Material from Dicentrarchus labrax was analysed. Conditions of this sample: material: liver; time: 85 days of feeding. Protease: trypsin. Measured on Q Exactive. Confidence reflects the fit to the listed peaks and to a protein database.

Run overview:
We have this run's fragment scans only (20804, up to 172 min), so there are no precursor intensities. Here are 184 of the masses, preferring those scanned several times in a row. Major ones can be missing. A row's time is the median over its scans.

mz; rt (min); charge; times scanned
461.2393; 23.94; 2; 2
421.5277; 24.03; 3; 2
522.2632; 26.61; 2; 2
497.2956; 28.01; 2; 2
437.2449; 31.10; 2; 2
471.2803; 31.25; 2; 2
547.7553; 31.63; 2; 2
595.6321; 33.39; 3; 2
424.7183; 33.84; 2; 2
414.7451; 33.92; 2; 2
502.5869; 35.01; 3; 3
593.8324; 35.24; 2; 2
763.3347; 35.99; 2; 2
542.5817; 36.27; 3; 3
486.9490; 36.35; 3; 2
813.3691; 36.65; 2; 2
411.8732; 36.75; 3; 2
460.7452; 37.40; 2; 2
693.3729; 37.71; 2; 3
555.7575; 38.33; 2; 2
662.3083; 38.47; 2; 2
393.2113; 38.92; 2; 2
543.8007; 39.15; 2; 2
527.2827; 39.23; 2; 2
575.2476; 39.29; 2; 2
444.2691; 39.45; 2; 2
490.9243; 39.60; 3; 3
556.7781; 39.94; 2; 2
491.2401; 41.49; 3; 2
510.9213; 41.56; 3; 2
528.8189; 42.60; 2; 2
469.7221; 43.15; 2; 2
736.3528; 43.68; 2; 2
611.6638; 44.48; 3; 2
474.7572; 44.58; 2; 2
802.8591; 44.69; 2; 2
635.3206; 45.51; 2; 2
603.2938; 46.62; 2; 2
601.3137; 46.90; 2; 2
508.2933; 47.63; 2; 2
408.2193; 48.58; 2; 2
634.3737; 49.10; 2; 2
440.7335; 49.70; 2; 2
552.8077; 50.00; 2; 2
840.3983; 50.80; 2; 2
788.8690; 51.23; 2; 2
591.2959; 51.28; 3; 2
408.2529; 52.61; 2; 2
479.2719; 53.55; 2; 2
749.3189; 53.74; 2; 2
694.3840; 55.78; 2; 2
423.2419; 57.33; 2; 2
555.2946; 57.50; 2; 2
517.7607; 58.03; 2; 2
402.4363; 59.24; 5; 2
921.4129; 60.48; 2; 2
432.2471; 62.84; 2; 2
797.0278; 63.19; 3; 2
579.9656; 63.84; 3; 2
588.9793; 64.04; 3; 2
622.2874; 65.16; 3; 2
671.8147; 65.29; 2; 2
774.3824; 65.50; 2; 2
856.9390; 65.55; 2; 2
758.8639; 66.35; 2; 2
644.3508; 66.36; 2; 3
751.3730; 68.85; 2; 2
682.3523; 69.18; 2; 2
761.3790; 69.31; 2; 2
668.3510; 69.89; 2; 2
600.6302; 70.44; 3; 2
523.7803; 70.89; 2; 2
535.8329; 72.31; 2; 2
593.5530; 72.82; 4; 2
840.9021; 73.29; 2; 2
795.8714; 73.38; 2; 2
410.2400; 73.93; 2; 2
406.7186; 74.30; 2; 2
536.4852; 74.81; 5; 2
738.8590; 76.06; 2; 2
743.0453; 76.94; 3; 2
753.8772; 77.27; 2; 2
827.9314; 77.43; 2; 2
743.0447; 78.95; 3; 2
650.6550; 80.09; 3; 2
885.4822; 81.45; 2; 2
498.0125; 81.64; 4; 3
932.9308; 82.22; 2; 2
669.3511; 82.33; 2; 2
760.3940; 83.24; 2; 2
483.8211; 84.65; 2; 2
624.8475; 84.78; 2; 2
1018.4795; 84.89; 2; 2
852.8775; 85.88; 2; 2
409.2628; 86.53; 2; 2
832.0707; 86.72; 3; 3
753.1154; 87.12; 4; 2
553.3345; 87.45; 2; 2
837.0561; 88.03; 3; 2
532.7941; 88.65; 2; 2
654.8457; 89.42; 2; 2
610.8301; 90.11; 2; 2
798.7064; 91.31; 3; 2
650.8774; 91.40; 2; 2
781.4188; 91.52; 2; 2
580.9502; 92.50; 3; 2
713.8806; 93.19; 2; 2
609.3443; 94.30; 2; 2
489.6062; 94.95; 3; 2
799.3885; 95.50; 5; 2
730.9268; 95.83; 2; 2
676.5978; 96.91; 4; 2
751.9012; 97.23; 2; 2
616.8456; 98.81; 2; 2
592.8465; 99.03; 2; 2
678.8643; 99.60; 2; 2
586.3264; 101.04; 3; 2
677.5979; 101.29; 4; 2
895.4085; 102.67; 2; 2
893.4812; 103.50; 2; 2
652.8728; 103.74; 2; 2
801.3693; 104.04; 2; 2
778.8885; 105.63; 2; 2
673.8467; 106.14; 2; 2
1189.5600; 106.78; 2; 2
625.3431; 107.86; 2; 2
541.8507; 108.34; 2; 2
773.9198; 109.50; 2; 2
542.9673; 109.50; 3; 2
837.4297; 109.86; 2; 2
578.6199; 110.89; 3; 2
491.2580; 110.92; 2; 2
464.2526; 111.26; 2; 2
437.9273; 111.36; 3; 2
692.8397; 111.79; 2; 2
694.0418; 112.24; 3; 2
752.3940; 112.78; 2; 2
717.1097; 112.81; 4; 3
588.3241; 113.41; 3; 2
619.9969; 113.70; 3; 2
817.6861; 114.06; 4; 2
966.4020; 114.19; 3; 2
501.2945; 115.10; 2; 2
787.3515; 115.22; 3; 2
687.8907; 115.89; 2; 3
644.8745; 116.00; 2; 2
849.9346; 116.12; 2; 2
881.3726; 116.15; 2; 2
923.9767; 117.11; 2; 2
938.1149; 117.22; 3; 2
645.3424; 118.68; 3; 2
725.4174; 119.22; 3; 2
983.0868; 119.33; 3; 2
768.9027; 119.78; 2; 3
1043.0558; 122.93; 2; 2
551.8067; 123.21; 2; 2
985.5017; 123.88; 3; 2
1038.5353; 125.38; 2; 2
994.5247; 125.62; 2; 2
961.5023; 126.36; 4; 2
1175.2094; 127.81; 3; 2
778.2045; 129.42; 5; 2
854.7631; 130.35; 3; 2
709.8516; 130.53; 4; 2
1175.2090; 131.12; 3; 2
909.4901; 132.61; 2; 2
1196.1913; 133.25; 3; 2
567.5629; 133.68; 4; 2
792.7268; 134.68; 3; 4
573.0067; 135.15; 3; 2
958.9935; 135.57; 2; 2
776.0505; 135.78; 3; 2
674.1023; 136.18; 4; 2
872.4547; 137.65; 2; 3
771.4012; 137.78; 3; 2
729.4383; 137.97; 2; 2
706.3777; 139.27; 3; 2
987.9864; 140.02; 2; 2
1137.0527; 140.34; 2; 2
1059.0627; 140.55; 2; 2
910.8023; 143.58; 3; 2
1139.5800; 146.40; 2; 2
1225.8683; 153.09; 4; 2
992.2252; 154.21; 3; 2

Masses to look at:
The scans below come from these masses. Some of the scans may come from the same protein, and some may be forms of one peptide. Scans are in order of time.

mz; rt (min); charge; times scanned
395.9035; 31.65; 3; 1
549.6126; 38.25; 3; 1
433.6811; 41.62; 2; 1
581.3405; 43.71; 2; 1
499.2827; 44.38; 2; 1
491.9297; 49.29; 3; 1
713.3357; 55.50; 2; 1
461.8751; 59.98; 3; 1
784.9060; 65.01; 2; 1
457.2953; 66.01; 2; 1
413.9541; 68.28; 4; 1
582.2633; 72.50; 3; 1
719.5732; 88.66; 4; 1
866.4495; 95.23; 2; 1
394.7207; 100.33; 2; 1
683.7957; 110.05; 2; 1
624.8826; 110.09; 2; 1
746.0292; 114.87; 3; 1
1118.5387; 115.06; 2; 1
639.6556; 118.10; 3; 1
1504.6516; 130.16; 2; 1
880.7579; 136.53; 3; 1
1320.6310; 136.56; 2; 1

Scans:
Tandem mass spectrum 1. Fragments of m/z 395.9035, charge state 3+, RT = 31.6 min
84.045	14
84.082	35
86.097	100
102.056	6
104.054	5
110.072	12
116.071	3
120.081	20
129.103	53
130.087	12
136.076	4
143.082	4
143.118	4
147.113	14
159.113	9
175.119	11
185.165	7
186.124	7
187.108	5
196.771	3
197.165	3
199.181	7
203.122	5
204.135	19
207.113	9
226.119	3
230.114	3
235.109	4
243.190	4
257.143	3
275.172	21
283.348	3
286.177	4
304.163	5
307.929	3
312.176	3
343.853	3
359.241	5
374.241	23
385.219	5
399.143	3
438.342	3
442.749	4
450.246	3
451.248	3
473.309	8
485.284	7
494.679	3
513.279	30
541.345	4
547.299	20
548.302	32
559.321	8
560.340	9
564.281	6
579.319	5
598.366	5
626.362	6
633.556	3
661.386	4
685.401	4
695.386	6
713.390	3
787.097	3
Sequence: IRDQLSVVAGK
Confidence in the match: firm
What each peak is: 84.045 (imm Q-17), 84.082 (imm K-17), 86.097 (imm L/I), 129.103 (y_1-18), 130.087 (y_1-17), 147.113 (y_1), 186.124 (y_2-18), 187.108 (y_2-17), 204.135 (y_2), 257.143 (b_4^2), 275.172 (y_3), 286.177 (int SVV), 374.241 (y_4), 385.219 (b_3), 450.246 (y_9-17^2), 473.309 (y_5), 485.284 (a_4), 513.279 (b_4), 560.340 (y_6), 598.366 (a_5), 626.362 (b_5), 685.401 (a_6), 695.386 (b_6-18), 713.390 (b_6)

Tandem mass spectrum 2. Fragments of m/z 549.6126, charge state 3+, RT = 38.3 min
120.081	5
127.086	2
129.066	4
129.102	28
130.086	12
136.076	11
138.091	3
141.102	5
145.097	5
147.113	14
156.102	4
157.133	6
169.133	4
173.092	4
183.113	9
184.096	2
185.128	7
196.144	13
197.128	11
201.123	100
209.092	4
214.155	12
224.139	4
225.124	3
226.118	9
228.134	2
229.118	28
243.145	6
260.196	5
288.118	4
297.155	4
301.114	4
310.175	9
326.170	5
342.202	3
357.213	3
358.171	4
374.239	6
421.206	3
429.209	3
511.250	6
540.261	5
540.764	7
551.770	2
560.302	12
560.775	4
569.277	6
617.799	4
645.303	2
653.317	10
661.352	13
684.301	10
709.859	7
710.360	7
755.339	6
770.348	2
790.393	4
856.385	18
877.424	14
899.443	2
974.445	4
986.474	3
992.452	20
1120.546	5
Sequence: DLLANKDSETGENIK
Confidence in the match: firm
What each peak is: 129.102 (y_1-18), 130.086 (y_1-17), 147.113 (y_1), 157.133 (int LA-28), 185.128 (int LA), 201.123 (a_2), 228.134 (int NI), 229.118 (b_2), 243.145 (int NK), 260.196 (y_2), 288.118 (int ETG), 301.114 (int GEN), 342.202 (b_3), 357.213 (y_3-17), 358.171 (int NKD), 374.239 (y_3), 429.209 (int ANKD), 551.770 (y_10-18^2), 560.302 (y_5), 560.775 (y_10^2), 617.799 (y_11^2), 653.317 (y_12^2), 661.352 (y_6), 709.859 (y_13^2), 710.360 (y_13^2+i), 790.393 (y_7), 877.424 (y_8), 974.445 (y_9-18), 986.474 (b_9), 992.452 (y_9), 1120.546 (y_10)

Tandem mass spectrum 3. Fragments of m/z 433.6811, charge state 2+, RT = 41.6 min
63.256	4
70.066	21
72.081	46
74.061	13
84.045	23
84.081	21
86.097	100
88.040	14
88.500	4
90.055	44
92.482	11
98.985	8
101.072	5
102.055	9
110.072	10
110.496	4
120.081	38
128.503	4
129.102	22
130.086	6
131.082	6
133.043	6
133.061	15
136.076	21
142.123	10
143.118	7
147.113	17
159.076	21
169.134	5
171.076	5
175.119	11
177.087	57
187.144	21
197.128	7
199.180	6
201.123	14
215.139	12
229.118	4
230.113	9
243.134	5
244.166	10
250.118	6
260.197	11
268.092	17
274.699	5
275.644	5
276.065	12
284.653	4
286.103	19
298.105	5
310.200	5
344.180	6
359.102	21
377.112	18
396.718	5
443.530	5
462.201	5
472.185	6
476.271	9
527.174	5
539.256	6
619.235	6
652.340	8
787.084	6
Sequence: DC[Carbamidomethyl]TIEASA
Confidence in the match: good
What each peak is: 74.061 (imm T), 84.045 (imm E-18), 86.097 (imm L/I), 88.040 (a_1), 90.055 (y_1), 102.055 (imm E), 133.043 (imm C(cam)), 159.076 (y_2-18), 177.087 (y_2), 230.113 (y_3-18), 276.065 (b_2), 344.180 (int TIE), 359.102 (b_3-18), 377.112 (b_3), 472.185 (b_4-18), 619.235 (b_5)

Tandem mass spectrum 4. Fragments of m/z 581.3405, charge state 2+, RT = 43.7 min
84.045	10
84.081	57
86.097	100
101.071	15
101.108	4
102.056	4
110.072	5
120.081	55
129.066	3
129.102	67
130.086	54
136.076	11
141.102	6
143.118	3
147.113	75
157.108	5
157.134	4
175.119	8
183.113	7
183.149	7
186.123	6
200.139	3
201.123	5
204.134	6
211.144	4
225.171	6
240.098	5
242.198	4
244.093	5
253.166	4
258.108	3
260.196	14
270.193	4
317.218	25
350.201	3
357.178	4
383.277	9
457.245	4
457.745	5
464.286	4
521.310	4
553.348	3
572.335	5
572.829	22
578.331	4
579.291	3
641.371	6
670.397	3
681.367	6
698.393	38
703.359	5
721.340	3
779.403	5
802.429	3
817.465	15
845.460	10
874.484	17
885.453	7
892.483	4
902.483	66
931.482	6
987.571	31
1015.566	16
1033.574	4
Sequence: RIINSGGFGLK
Confidence in the match: firm
What each peak is: 84.081 (imm K-17), 86.097 (imm L/I), 101.108 (imm K), 120.081 (imm F), 129.102 (y_1-18), 130.086 (y_1-17), 147.113 (y_1), 242.198 (a_2), 253.166 (b_2-17), 260.196 (y_2), 270.193 (b_2), 317.218 (y_3), 383.277 (b_3), 464.286 (y_4), 521.310 (y_5), 572.335 (prec-18^2), 572.829 (prec-17^2), 578.331 (y_6), 641.371 (b_6), 670.397 (a_7), 681.367 (b_7-17), 698.393 (b_7), 779.403 (y_8), 817.465 (a_8), 845.460 (b_8), 874.484 (y_9-18), 885.453 (b_9-17), 892.483 (y_9), 902.483 (b_9), 987.571 (a_10), 1015.566 (b_10)

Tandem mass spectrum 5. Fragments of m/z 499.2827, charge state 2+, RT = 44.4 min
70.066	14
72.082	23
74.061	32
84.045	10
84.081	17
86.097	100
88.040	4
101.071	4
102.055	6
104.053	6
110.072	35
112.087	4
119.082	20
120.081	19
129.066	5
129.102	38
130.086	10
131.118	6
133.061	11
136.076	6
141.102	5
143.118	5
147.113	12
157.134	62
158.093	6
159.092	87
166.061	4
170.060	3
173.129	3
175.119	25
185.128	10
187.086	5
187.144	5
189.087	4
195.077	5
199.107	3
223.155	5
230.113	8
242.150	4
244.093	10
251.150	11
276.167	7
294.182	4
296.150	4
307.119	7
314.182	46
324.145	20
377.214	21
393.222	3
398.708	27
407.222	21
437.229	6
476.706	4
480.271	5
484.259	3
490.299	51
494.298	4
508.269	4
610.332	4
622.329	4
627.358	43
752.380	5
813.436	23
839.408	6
Sequence: AIWHLTTR
Confidence in the match: firm
What each peak is: 74.061 (imm T), 86.097 (imm L/I), 110.072 (imm H), 112.087 (imm R-17), 157.134 (a_2), 158.093 (y_1-17), 159.092 (imm W), 175.119 (y_1), 185.128 (b_2), 223.155 (int HL-28), 251.150 (int HL), 276.167 (y_2), 296.150 (int WH-28), 314.182 (y_5^2), 324.145 (int WH), 377.214 (y_3), 398.708 (y_6-17^2), 407.222 (y_6^2), 437.229 (int IWH), 480.271 (a_4), 490.299 (y_4), 508.269 (b_4), 610.332 (y_5-17), 627.358 (y_5), 813.436 (y_6)

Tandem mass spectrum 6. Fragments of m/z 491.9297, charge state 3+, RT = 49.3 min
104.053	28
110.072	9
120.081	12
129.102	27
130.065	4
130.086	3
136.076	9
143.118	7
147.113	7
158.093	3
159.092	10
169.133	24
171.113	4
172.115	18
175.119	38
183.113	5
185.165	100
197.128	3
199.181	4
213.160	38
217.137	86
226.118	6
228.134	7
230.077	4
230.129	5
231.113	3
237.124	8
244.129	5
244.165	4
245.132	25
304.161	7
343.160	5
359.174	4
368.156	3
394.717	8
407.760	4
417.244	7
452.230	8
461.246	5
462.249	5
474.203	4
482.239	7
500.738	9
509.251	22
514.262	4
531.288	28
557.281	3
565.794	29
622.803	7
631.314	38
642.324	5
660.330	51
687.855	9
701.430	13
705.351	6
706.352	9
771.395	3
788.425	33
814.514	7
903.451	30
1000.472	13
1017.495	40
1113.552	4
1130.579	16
Sequence: VLMLNDKENLER
Confidence in the match: firm
What each peak is: 104.053 (imm M), 158.093 (y_1-17), 175.119 (y_1), 185.165 (a_2), 213.160 (b_2), 217.137 (int LM-28), 228.134 (int LN), 230.077 (int ND), 244.129 (int DK), 245.132 (int LM), 304.161 (y_2), 343.160 (int LND), 359.174 (int MLN), 394.717 (y_6^2), 417.244 (y_3), 452.230 (y_7^2), 474.203 (int MLND), 500.738 (y_8-17^2), 509.251 (y_8^2), 514.262 (y_4-17), 531.288 (y_4), 557.281 (y_9-17^2), 565.794 (y_9^2), 622.803 (y_10-17^2), 631.314 (y_10^2), 642.324 (y_5-18), 660.330 (y_5), 687.855 (y_11^2), 771.395 (y_6-17), 788.425 (y_6), 903.451 (y_7), 1000.472 (y_8-17), 1017.495 (y_8), 1113.552 (y_9-17), 1130.579 (y_9)

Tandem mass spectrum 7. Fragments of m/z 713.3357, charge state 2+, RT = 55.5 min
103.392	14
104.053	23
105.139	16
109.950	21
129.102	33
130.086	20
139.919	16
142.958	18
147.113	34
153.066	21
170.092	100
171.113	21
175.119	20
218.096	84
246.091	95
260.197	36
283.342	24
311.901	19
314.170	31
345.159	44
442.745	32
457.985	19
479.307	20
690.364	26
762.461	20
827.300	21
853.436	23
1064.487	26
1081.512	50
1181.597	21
Sequence: NMVNNYTEAEIK
Confidence in the match: firm
What each peak is: 104.053 (imm M), 129.102 (y_1-18), 130.086 (y_1-17), 147.113 (y_1), 218.096 (a_2), 246.091 (b_2), 260.197 (y_2), 314.170 (int AEI), 345.159 (b_3), 690.364 (y_6), 853.436 (y_7), 1064.487 (y_9-17), 1081.512 (y_9)

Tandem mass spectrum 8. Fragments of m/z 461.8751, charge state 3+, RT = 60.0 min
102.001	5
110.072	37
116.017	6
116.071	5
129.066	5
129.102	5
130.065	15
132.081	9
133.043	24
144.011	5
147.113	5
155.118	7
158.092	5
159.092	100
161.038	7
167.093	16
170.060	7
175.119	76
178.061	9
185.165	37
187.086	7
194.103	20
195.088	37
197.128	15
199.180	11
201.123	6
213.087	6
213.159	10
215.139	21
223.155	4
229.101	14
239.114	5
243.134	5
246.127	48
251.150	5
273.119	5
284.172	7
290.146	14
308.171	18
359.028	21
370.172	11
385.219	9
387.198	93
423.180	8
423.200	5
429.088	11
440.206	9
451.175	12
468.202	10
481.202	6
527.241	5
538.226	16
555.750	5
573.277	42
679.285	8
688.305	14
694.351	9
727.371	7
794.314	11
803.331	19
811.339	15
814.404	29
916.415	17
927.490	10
Sequence: C[Carbamidomethyl]LGHLDDWPDR
Confidence in the match: firm
What each peak is: 110.072 (imm H), 133.043 (a_1), 158.092 (y_1-17), 159.092 (imm W), 167.093 (int GH-28), 175.119 (y_1), 194.103 (y_3^2), 195.088 (int GH), 213.087 (int PD), 223.155 (int HL-28), 246.127 (a_2), 251.150 (int HL), 273.119 (y_2-17), 290.146 (y_2), 308.171 (int LGH), 370.172 (y_3-17), 387.198 (y_3), 423.200 (int GHLD), 440.206 (a_4), 468.202 (b_4), 481.202 (int HLDD), 527.241 (y_8^2), 555.750 (y_9^2), 573.277 (y_4), 688.305 (y_5), 803.331 (y_6), 811.339 (b_7), 916.415 (y_7)

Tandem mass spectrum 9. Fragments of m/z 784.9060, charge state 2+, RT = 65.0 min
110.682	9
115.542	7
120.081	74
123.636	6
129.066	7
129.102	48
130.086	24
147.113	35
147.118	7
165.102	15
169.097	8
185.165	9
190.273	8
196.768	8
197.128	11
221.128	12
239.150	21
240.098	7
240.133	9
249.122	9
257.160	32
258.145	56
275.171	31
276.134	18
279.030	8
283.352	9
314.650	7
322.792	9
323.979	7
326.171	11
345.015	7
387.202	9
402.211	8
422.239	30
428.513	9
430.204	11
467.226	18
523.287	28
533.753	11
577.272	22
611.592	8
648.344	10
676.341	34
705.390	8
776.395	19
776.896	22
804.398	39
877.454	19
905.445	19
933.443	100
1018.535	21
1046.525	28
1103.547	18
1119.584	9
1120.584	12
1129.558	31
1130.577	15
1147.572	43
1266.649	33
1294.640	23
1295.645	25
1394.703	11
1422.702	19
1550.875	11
Sequence: GRSEFVQEITFQK
Confidence in the match: firm
What each peak is: 120.081 (imm F), 129.102 (y_1-18), 130.086 (y_1-17), 147.113 (y_1), 221.128 (int TF-28), 249.122 (int TF), 257.160 (y_2-18), 258.145 (y_2-17), 275.171 (y_2), 276.134 (int FQ), 402.211 (a_4), 422.239 (y_3), 430.204 (b_4), 467.226 (b_8^2), 523.287 (y_4), 577.272 (b_5), 648.344 (a_6), 676.341 (b_6), 776.395 (prec-17^2), 776.896 (prec-17^2+i), 804.398 (b_7), 905.445 (a_8), 933.443 (b_8), 1018.535 (a_9), 1046.525 (b_9), 1119.584 (a_10), 1120.584 (a_10+i), 1129.558 (b_10-18), 1147.572 (b_10), 1266.649 (a_11), 1294.640 (b_11), 1295.645 (b_11+i), 1394.703 (a_12), 1422.702 (b_12)

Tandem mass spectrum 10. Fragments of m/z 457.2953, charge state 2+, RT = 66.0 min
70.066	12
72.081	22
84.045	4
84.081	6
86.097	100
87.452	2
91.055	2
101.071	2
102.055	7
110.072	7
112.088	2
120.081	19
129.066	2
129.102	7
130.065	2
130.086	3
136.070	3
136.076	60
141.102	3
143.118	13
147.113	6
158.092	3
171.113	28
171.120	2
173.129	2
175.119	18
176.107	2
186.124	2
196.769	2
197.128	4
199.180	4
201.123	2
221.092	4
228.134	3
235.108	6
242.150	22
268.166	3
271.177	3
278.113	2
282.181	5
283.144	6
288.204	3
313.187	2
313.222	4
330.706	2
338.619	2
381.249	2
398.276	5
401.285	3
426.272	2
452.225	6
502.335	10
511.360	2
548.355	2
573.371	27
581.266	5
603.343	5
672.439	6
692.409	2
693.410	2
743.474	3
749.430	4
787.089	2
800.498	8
Sequence: LGAVATLIR
Confidence in the match: firm
What each peak is: 72.081 (imm V), 86.097 (imm L/I), 101.071 (int GA-28), 112.088 (imm R-17), 129.066 (int GA), 143.118 (a_2), 158.092 (y_1-17), 171.113 (b_2), 175.119 (y_1), 228.134 (int GAV), 242.150 (b_3), 271.177 (y_2-17), 288.204 (y_2), 401.285 (y_3), 502.335 (y_4), 573.371 (y_5), 672.439 (y_6), 743.474 (y_7), 800.498 (y_8)

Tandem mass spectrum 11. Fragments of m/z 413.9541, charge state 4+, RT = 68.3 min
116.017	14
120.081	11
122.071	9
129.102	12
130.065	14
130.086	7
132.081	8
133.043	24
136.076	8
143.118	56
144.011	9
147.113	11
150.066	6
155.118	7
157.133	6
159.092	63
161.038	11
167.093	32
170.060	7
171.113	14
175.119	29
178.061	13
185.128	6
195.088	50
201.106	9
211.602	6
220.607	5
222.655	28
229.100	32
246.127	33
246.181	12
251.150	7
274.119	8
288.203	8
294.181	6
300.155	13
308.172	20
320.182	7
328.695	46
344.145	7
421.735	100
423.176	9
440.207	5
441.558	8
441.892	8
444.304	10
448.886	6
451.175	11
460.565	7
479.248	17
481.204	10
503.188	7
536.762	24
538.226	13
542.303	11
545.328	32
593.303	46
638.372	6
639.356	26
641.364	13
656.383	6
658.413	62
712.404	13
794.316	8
Relative to scan 8, this peptide measures about 269.18 Da heavier. Shared peaks include scan 8's y_1. Moved by the same mass, divided by the ion's charge: scan 8's y_3 to 656.383 (y_5 here), y_3^2 to 328.695 (y_5^2 here).
Sequence: C[Carbamidomethyl]LGHLDDWPDRLR
Confidence in the match: firm
What each peak is: 133.043 (a_1), 143.118 (int LG-28), 159.092 (imm W), 167.093 (int GH-28), 171.113 (int LG), 175.119 (y_1), 195.088 (int GH), 222.655 (y_3^2), 246.127 (a_2), 251.150 (int HL), 274.119 (b_2), 288.203 (y_2), 308.172 (int LGH), 320.182 (y_5-17^2), 328.695 (y_5^2), 344.145 (int LDD), 421.735 (y_6^2), 441.558 (y_10^3), 441.892 (y_10^3+i), 444.304 (y_3), 460.565 (y_11^3), 479.248 (y_7^2), 481.204 (int HLDD), 536.762 (y_8^2), 542.303 (y_4-17), 593.303 (y_9^2), 638.372 (y_5-18), 639.356 (y_5-17), 656.383 (y_5)

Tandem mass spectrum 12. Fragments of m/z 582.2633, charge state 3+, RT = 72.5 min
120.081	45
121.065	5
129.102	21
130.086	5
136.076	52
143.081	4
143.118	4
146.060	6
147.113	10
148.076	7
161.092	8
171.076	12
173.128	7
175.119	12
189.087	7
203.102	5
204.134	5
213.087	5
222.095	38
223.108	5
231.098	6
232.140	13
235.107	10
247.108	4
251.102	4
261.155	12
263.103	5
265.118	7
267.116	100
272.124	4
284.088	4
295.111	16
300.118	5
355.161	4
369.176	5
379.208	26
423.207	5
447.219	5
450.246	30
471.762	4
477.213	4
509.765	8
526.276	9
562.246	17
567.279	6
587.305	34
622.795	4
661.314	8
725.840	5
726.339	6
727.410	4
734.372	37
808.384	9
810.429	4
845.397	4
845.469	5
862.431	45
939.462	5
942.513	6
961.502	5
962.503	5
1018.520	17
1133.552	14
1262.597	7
Sequence: MYSTEDGVQFHAFGR
Confidence in the match: firm
What each peak is: 120.081 (imm F), 136.076 (imm Y), 161.092 (int ST-28), 171.076 (int ST-18), 175.119 (y_1), 189.087 (int ST), 203.102 (int TE-28), 213.087 (int TE-18), 223.108 (int YS-28), 231.098 (int TE), 232.140 (y_2), 251.102 (int YS), 267.116 (a_2), 272.124 (int DGV), 295.111 (b_2), 379.208 (y_3), 423.207 (y_7-17^2), 450.246 (y_4), 509.765 (y_9^2), 567.279 (y_10^2), 587.305 (y_5), 622.795 (y_11-18^2), 725.840 (y_13^2), 726.339 (y_13^2+i), 734.372 (y_6), 845.397 (y_7-17), 862.431 (y_7), 961.502 (y_8), 962.503 (y_8+i), 1018.520 (y_9), 1133.552 (y_10), 1262.597 (y_11)

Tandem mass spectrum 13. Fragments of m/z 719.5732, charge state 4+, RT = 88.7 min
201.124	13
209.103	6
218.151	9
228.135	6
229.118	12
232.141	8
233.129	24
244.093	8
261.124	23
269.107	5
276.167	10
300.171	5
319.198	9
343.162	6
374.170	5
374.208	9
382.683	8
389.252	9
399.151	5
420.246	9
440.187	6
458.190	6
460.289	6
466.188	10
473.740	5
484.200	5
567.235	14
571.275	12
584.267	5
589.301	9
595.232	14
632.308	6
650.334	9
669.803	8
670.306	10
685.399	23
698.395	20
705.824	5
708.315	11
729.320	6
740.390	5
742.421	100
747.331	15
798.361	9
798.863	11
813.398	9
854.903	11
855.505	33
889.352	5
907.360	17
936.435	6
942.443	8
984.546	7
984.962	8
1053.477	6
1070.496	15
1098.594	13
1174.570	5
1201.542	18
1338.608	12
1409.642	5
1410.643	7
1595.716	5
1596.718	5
Sequence: YGKGPEDC[Carbamidomethyl]PYLWAHMQEYTETTAK
Confidence in the match: firm
What each peak is: 201.124 (y_2-17), 218.151 (y_2), 319.198 (y_3), 374.170 (b_7^2), 374.208 (int PYL), 399.151 (int GPED), 420.246 (y_4), 632.308 (b_6), 650.334 (y_6), 669.803 (y_11^2), 670.306 (y_11^2+i), 729.320 (b_7-18), 747.331 (b_7), 798.361 (y_13^2), 798.863 (y_13^2+i), 813.398 (y_7), 854.903 (y_14^2), 889.352 (b_8-18), 907.360 (b_8), 936.435 (y_15^2), 942.443 (y_8), 984.962 (y_16^2), 1053.477 (y_9-17), 1070.496 (y_9), 1201.542 (y_10), 1338.608 (y_11), 1409.642 (y_12), 1410.643 (y_12+i), 1595.716 (y_13), 1596.718 (y_13+i)

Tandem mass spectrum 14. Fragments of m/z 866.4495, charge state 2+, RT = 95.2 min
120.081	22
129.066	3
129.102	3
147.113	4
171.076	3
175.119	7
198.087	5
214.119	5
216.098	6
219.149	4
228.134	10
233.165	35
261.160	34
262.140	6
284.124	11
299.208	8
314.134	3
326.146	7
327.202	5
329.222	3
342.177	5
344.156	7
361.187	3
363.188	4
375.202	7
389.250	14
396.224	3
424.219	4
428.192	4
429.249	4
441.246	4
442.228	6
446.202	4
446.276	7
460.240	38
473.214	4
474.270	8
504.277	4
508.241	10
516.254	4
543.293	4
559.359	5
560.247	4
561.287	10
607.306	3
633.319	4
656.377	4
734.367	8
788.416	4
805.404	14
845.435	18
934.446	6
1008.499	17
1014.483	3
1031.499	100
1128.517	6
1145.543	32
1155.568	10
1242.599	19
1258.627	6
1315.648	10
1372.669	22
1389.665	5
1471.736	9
Sequence: IFVGGLNPEATEDTIR
Confidence in the match: firm
What each peak is: 120.081 (imm F), 175.119 (y_1), 214.119 (int VGG), 228.134 (int LN), 233.165 (a_2), 261.160 (b_2), 327.202 (int VGGL), 342.177 (int GGLN), 361.187 (int FVGG), 389.250 (y_3), 446.276 (a_5), 474.270 (b_5), 504.277 (y_4), 516.254 (y_9^2), 633.319 (y_5), 734.367 (y_6), 805.404 (y_7), 934.446 (y_8), 1031.499 (y_9), 1128.517 (y_10-17), 1145.543 (y_10), 1258.627 (y_11), 1315.648 (y_12), 1372.669 (y_13), 1471.736 (y_14)

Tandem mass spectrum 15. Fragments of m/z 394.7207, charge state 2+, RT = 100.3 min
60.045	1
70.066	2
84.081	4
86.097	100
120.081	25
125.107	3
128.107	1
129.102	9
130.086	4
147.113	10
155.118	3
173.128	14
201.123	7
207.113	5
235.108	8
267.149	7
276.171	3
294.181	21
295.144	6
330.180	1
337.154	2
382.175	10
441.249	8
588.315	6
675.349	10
Sequence: ISSAPWK
Confidence in the match: speculative
What each peak is: 60.045 (imm S), 70.066 (imm P), 84.081 (imm K-17), 86.097 (imm L/I), 129.102 (y_1-18), 130.086 (y_1-17), 147.113 (y_1), 173.128 (a_2), 201.123 (b_2), 588.315 (y_5), 675.349 (y_6)

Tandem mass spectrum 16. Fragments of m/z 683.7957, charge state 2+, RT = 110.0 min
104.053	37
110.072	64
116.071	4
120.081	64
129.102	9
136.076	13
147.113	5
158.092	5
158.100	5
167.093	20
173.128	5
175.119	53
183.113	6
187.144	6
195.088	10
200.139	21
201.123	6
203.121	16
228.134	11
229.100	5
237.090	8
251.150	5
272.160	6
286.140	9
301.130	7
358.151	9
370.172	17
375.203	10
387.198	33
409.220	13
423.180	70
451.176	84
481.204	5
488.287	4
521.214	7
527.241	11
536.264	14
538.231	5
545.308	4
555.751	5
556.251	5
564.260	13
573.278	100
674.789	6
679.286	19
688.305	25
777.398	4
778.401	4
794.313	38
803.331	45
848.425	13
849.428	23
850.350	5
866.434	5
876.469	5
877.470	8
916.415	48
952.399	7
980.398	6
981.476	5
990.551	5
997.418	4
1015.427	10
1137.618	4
Against scan 8, the neutral mass is about 17.03 Da lighter. Recurring here: scan 8's y_1, y_3, y_4, y_5, y_6, y_7, y_8^2 and y_9^2. Moved by the same mass: that scan's b_4 to 451.176, b_7 to 794.313.
Sequence: C[Pyro-carbamidomethyl]LGHLDDWPDR
Confidence in the match: fair
What each peak is: 110.072 (imm H), 158.092 (y_1-17), 167.093 (int GH-28), 175.119 (y_1), 195.088 (int GH), 229.100 (a_2), 251.150 (int HL), 370.172 (y_3-17), 387.198 (y_3), 423.180 (a_4), 451.176 (b_4), 481.204 (int HLDD), 527.241 (y_8^2), 536.264 (a_5), 555.751 (y_9^2), 556.251 (y_4-17), 564.260 (b_5), 573.278 (y_4), 674.789 (prec-18^2), 679.286 (b_6), 688.305 (y_5), 794.313 (b_7), 803.331 (y_6), 916.415 (y_7), 952.399 (a_8), 980.398 (b_8)

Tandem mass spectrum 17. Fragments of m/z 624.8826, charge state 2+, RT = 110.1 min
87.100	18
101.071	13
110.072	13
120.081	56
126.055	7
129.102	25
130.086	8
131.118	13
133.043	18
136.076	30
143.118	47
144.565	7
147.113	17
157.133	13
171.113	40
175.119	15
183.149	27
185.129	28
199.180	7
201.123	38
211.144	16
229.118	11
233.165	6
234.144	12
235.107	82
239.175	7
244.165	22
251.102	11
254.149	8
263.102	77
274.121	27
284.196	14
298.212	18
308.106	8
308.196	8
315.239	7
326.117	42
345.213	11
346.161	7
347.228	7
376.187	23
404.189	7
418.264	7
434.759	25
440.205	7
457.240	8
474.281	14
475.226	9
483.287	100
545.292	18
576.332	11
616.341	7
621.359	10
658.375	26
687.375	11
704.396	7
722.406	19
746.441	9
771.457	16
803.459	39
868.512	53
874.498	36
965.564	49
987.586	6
Sequence: GILPPILAETPK
Confidence in the match: firm
What each peak is: 129.102 (y_1-18), 130.086 (y_1-17), 143.118 (a_2), 147.113 (y_1), 171.113 (b_2), 244.165 (y_2), 284.196 (b_3), 298.212 (int ILA), 308.196 (int LPP), 345.213 (y_3), 434.759 (y_8^2), 474.281 (y_9-18^2), 483.287 (y_9^2), 545.292 (y_5), 621.359 (int PPILAE), 658.375 (y_6), 771.457 (y_7), 868.512 (y_8), 965.564 (y_9), 987.586 (b_10-18)

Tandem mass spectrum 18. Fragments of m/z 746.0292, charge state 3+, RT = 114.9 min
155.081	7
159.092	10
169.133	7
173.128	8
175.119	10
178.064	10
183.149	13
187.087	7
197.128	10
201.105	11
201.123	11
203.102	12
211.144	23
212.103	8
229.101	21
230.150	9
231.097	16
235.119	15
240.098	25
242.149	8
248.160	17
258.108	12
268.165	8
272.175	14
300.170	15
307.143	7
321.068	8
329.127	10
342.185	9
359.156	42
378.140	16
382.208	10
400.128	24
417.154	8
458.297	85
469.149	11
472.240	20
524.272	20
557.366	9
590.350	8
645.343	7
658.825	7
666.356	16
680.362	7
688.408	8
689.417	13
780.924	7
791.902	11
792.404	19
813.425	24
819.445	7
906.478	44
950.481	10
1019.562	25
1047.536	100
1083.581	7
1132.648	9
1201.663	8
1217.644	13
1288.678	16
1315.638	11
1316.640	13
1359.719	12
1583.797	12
Sequence: EQC[Carbamidomethyl]C[Carbamidomethyl]VSLAAGLPHFSSGIFR
Confidence in the match: good
What each peak is: 175.119 (y_1), 240.098 (b_2-18), 242.149 (int AGL), 258.108 (b_2), 268.165 (int GLP), 400.128 (b_3-18), 524.272 (y_9^2), 666.356 (y_6), 680.362 (y_13^2), 813.425 (y_7), 950.481 (y_8), 1047.536 (y_9), 1217.644 (y_11), 1288.678 (y_12), 1359.719 (y_13)

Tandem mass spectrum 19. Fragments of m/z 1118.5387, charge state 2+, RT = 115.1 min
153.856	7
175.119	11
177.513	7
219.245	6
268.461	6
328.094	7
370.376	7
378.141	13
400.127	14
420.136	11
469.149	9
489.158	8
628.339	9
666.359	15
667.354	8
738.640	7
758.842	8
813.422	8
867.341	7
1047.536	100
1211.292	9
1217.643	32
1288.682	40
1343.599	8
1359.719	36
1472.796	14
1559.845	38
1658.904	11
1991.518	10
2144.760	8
Same neutral mass as scan 18, at another charge and at about the same time. Recurring here: that scan's y_1, y_6, y_7, y_9, y_11, y_12 and y_13.
Sequence: EQC[Carbamidomethyl]C[Carbamidomethyl]VSLAAGLPHFSSGIFR
Confidence in the match: firm
What each peak is: 175.119 (y_1), 400.127 (b_3-18), 420.136 (int C[Carbamidomethyl]C[Carbamidomethyl]V), 666.359 (y_6), 813.422 (y_7), 1047.536 (y_9), 1217.643 (y_11), 1288.682 (y_12), 1359.719 (y_13), 1472.796 (y_14), 1559.845 (y_15), 1658.904 (y_16)

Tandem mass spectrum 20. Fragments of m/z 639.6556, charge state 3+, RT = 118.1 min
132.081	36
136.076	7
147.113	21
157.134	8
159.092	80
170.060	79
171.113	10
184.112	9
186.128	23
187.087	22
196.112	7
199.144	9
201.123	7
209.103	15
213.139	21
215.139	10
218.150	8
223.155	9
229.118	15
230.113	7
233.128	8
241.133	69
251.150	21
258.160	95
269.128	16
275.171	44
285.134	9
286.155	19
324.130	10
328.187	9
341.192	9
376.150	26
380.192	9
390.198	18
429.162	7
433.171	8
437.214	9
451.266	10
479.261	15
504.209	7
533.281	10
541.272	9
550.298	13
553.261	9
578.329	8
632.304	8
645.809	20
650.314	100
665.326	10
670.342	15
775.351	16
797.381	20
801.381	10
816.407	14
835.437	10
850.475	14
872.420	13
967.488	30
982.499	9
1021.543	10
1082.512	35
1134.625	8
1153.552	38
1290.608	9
Sequence: WVVELHAN[Deamidated]GLFPYDGAK
Confidence in the match: firm
What each peak is: 136.076 (imm Y), 147.113 (y_1), 159.092 (imm W), 171.113 (int GL), 187.087 (y_4-17^2), 199.144 (int VV), 201.123 (y_2-17), 209.103 (int HA), 218.150 (y_2), 223.155 (int LH-28), 229.118 (int VE), 251.150 (int LH), 258.160 (a_2), 275.171 (y_3), 286.155 (b_2), 324.130 (int HAN[Deamidated]), 328.187 (int VVE), 376.150 (int PYD), 380.192 (int ELH), 390.198 (y_4), 433.171 (int PYDG), 437.214 (int LHAN[Deamidated]), 479.261 (int VELH), 504.209 (int PYDGA), 553.261 (y_5), 632.304 (y_6-18), 645.809 (y_12^2), 650.314 (y_6), 797.381 (y_7), 816.407 (y_15^2), 967.488 (y_9), 1082.512 (y_10), 1153.552 (y_11), 1290.608 (y_12)

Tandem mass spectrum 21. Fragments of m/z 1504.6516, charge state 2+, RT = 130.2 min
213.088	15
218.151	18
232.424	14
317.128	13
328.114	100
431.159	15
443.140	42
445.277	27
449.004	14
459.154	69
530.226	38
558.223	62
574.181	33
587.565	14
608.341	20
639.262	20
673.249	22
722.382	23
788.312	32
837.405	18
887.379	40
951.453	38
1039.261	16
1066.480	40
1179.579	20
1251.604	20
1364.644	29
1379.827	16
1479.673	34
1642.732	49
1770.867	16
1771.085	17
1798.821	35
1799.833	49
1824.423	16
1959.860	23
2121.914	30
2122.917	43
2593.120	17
Sequence: TLDPDDMVYC[Carbamidomethyl]GVYDNALDNDNYNLAK
Confidence in the match: firm
What each peak is: 213.088 (int DP), 218.151 (y_2), 317.128 (int C[Carbamidomethyl]GV), 328.114 (int DPD), 443.140 (int DPDD), 445.277 (y_4), 459.154 (int PDDM), 558.223 (int PDDMV), 608.341 (y_5), 639.262 (b_6-18), 722.382 (y_6), 788.312 (b_7), 837.405 (y_7), 887.379 (b_8), 951.453 (y_8), 1066.480 (y_9), 1364.644 (y_12), 1479.673 (y_13), 1642.732 (y_14), 1798.821 (y_16), 1799.833 (y_16+i), 2121.914 (y_18), 2122.917 (y_18+i)

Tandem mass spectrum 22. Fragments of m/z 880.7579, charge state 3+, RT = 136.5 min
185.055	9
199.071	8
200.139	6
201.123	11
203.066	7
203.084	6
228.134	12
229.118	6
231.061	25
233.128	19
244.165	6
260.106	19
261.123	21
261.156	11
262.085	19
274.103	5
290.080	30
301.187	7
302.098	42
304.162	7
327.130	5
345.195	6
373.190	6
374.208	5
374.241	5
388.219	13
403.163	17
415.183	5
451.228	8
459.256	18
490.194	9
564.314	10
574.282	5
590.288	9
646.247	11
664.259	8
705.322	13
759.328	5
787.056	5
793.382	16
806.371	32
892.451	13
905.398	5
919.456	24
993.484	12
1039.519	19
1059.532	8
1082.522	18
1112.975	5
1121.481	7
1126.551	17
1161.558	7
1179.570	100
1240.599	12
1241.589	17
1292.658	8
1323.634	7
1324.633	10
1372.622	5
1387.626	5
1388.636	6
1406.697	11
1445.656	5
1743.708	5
Sequence: C[Carbamidomethyl]ELSSSLQTDINLPYLTMDASGPK
Confidence in the match: firm
What each peak is: 200.139 (int IN-28), 201.123 (int LS), 228.134 (int IN), 229.118 (int DI), 233.128 (int PY-28), 244.165 (y_2), 261.123 (int PY), 262.085 (a_2), 274.103 (int DAS), 290.080 (b_2), 301.187 (y_3), 374.208 (int LPY), 388.219 (y_4), 403.163 (b_3), 451.228 (y_9-18^2), 459.256 (y_5), 490.194 (b_4), 574.282 (y_6), 590.288 (y_11^2), 646.247 (b_6-18), 664.259 (b_6), 705.322 (y_7), 759.328 (b_7-18), 806.371 (y_8), 905.398 (b_8), 919.456 (y_9), 1082.522 (y_10), 1121.481 (b_10), 1161.558 (y_11-18), 1179.570 (y_11), 1292.658 (y_12), 1406.697 (y_13)

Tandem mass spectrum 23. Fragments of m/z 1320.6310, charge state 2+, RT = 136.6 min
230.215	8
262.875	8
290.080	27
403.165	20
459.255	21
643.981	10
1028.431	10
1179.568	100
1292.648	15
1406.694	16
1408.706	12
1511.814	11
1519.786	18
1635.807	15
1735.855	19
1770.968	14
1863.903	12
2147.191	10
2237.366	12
The same neutral mass as scan 22, at another charge and at about the same time. The peaks in common include that scan's b_2, b_3, y_5, y_11, y_12 and y_13.
Sequence: C[Carbamidomethyl]ELSSSLQTDINLPYLTMDASGPK
Confidence in the match: good
What each peak is: 290.080 (b_2), 403.165 (b_3), 459.255 (y_5), 1179.568 (y_11), 1292.648 (y_12), 1406.694 (y_13), 1519.786 (y_14), 1735.855 (y_16), 1863.903 (y_17)

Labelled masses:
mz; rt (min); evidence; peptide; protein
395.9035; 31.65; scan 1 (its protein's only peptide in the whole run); IRDQLSVVAGK; commd9 (rests on one peptide)
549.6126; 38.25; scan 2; DLLANKDSETGENIK; hspa9
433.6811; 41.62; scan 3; DC[Carbamidomethyl]TIEASA; CCHC-type zinc finger, nucleic acid binding protein a (A0A8P4KCD1)
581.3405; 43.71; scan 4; RIINSGGFGLK; slc25a21
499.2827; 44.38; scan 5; AIWHLTTR; agla
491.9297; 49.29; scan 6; VLMLNDKENLER; agla
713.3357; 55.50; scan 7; NMVNNYTEAEIK; a variant or close relative of epn1a
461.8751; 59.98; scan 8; C[Carbamidomethyl]LGHLDDWPDR; agla
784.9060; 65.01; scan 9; GRSEFVQEITFQK; agla
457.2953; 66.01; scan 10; LGAVATLIR; Carboxypeptidase Q (A0A8P4KGH4)
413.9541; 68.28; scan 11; C[Carbamidomethyl]LGHLDDWPDRLR; agla
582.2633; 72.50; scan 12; MYSTEDGVQFHAFGR; eftud2
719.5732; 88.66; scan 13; YGKGPEDC[Carbamidomethyl]PYLWAHMQEYTETTAK; agla
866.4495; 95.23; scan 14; IFVGGLNPEATEDTIR; RRM domain-containing protein (A0A8C4H6K0)
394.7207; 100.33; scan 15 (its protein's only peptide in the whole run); ISSAPWK (only a guess); UNC13D, if the peptide is right (rests on one peptide)
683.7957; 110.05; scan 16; C[Pyro-carbamidomethyl]LGHLDDWPDR (uncertain); agla, if the peptide is right
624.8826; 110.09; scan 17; GILPPILAETPK; slc25a21
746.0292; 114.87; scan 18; EQC[Carbamidomethyl]C[Carbamidomethyl]VSLAAGLPHFSSGIFR; agla
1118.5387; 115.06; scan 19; EQC[Carbamidomethyl]C[Carbamidomethyl]VSLAAGLPHFSSGIFR; agla
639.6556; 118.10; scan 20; WVVELHAN[Deamidated]GLFPYDGAK; agla
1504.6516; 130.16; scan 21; TLDPDDMVYC[Carbamidomethyl]GVYDNALDNDNYNLAK; agla
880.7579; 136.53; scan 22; C[Carbamidomethyl]ELSSSLQTDINLPYLTMDASGPK; hspa9
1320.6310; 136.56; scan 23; C[Carbamidomethyl]ELSSSLQTDINLPYLTMDASGPK; hspa9

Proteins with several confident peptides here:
- Scans 2, 22 and 23: 2 peptides of Stress-70 protein, mitochondrial (hspa9, A0A8C4HGC6). These scans cover residues 317-340 and 620-634 of its 685 residues.
- Scans 4 and 17: 2 peptides of Mitochondrial 2-oxodicarboxylate carrier (slc25a21, A0A8P4FWY8). These scans cover residues 86-97 and 167-177 of its 319 residues.
- Scans 5, 6, 8, 9, 11, 13, 18, 19, 20 and 21: 9 peptides of Glycogen debranching enzyme (agla, A0A8P4GJJ5). These scans cover residues 11-22, 139-151, 256-263, 499-522, 831-843, 1082-1101, 1300-1316 and 1420-1445 of its 1534 residues. Scan 16 may belong here too.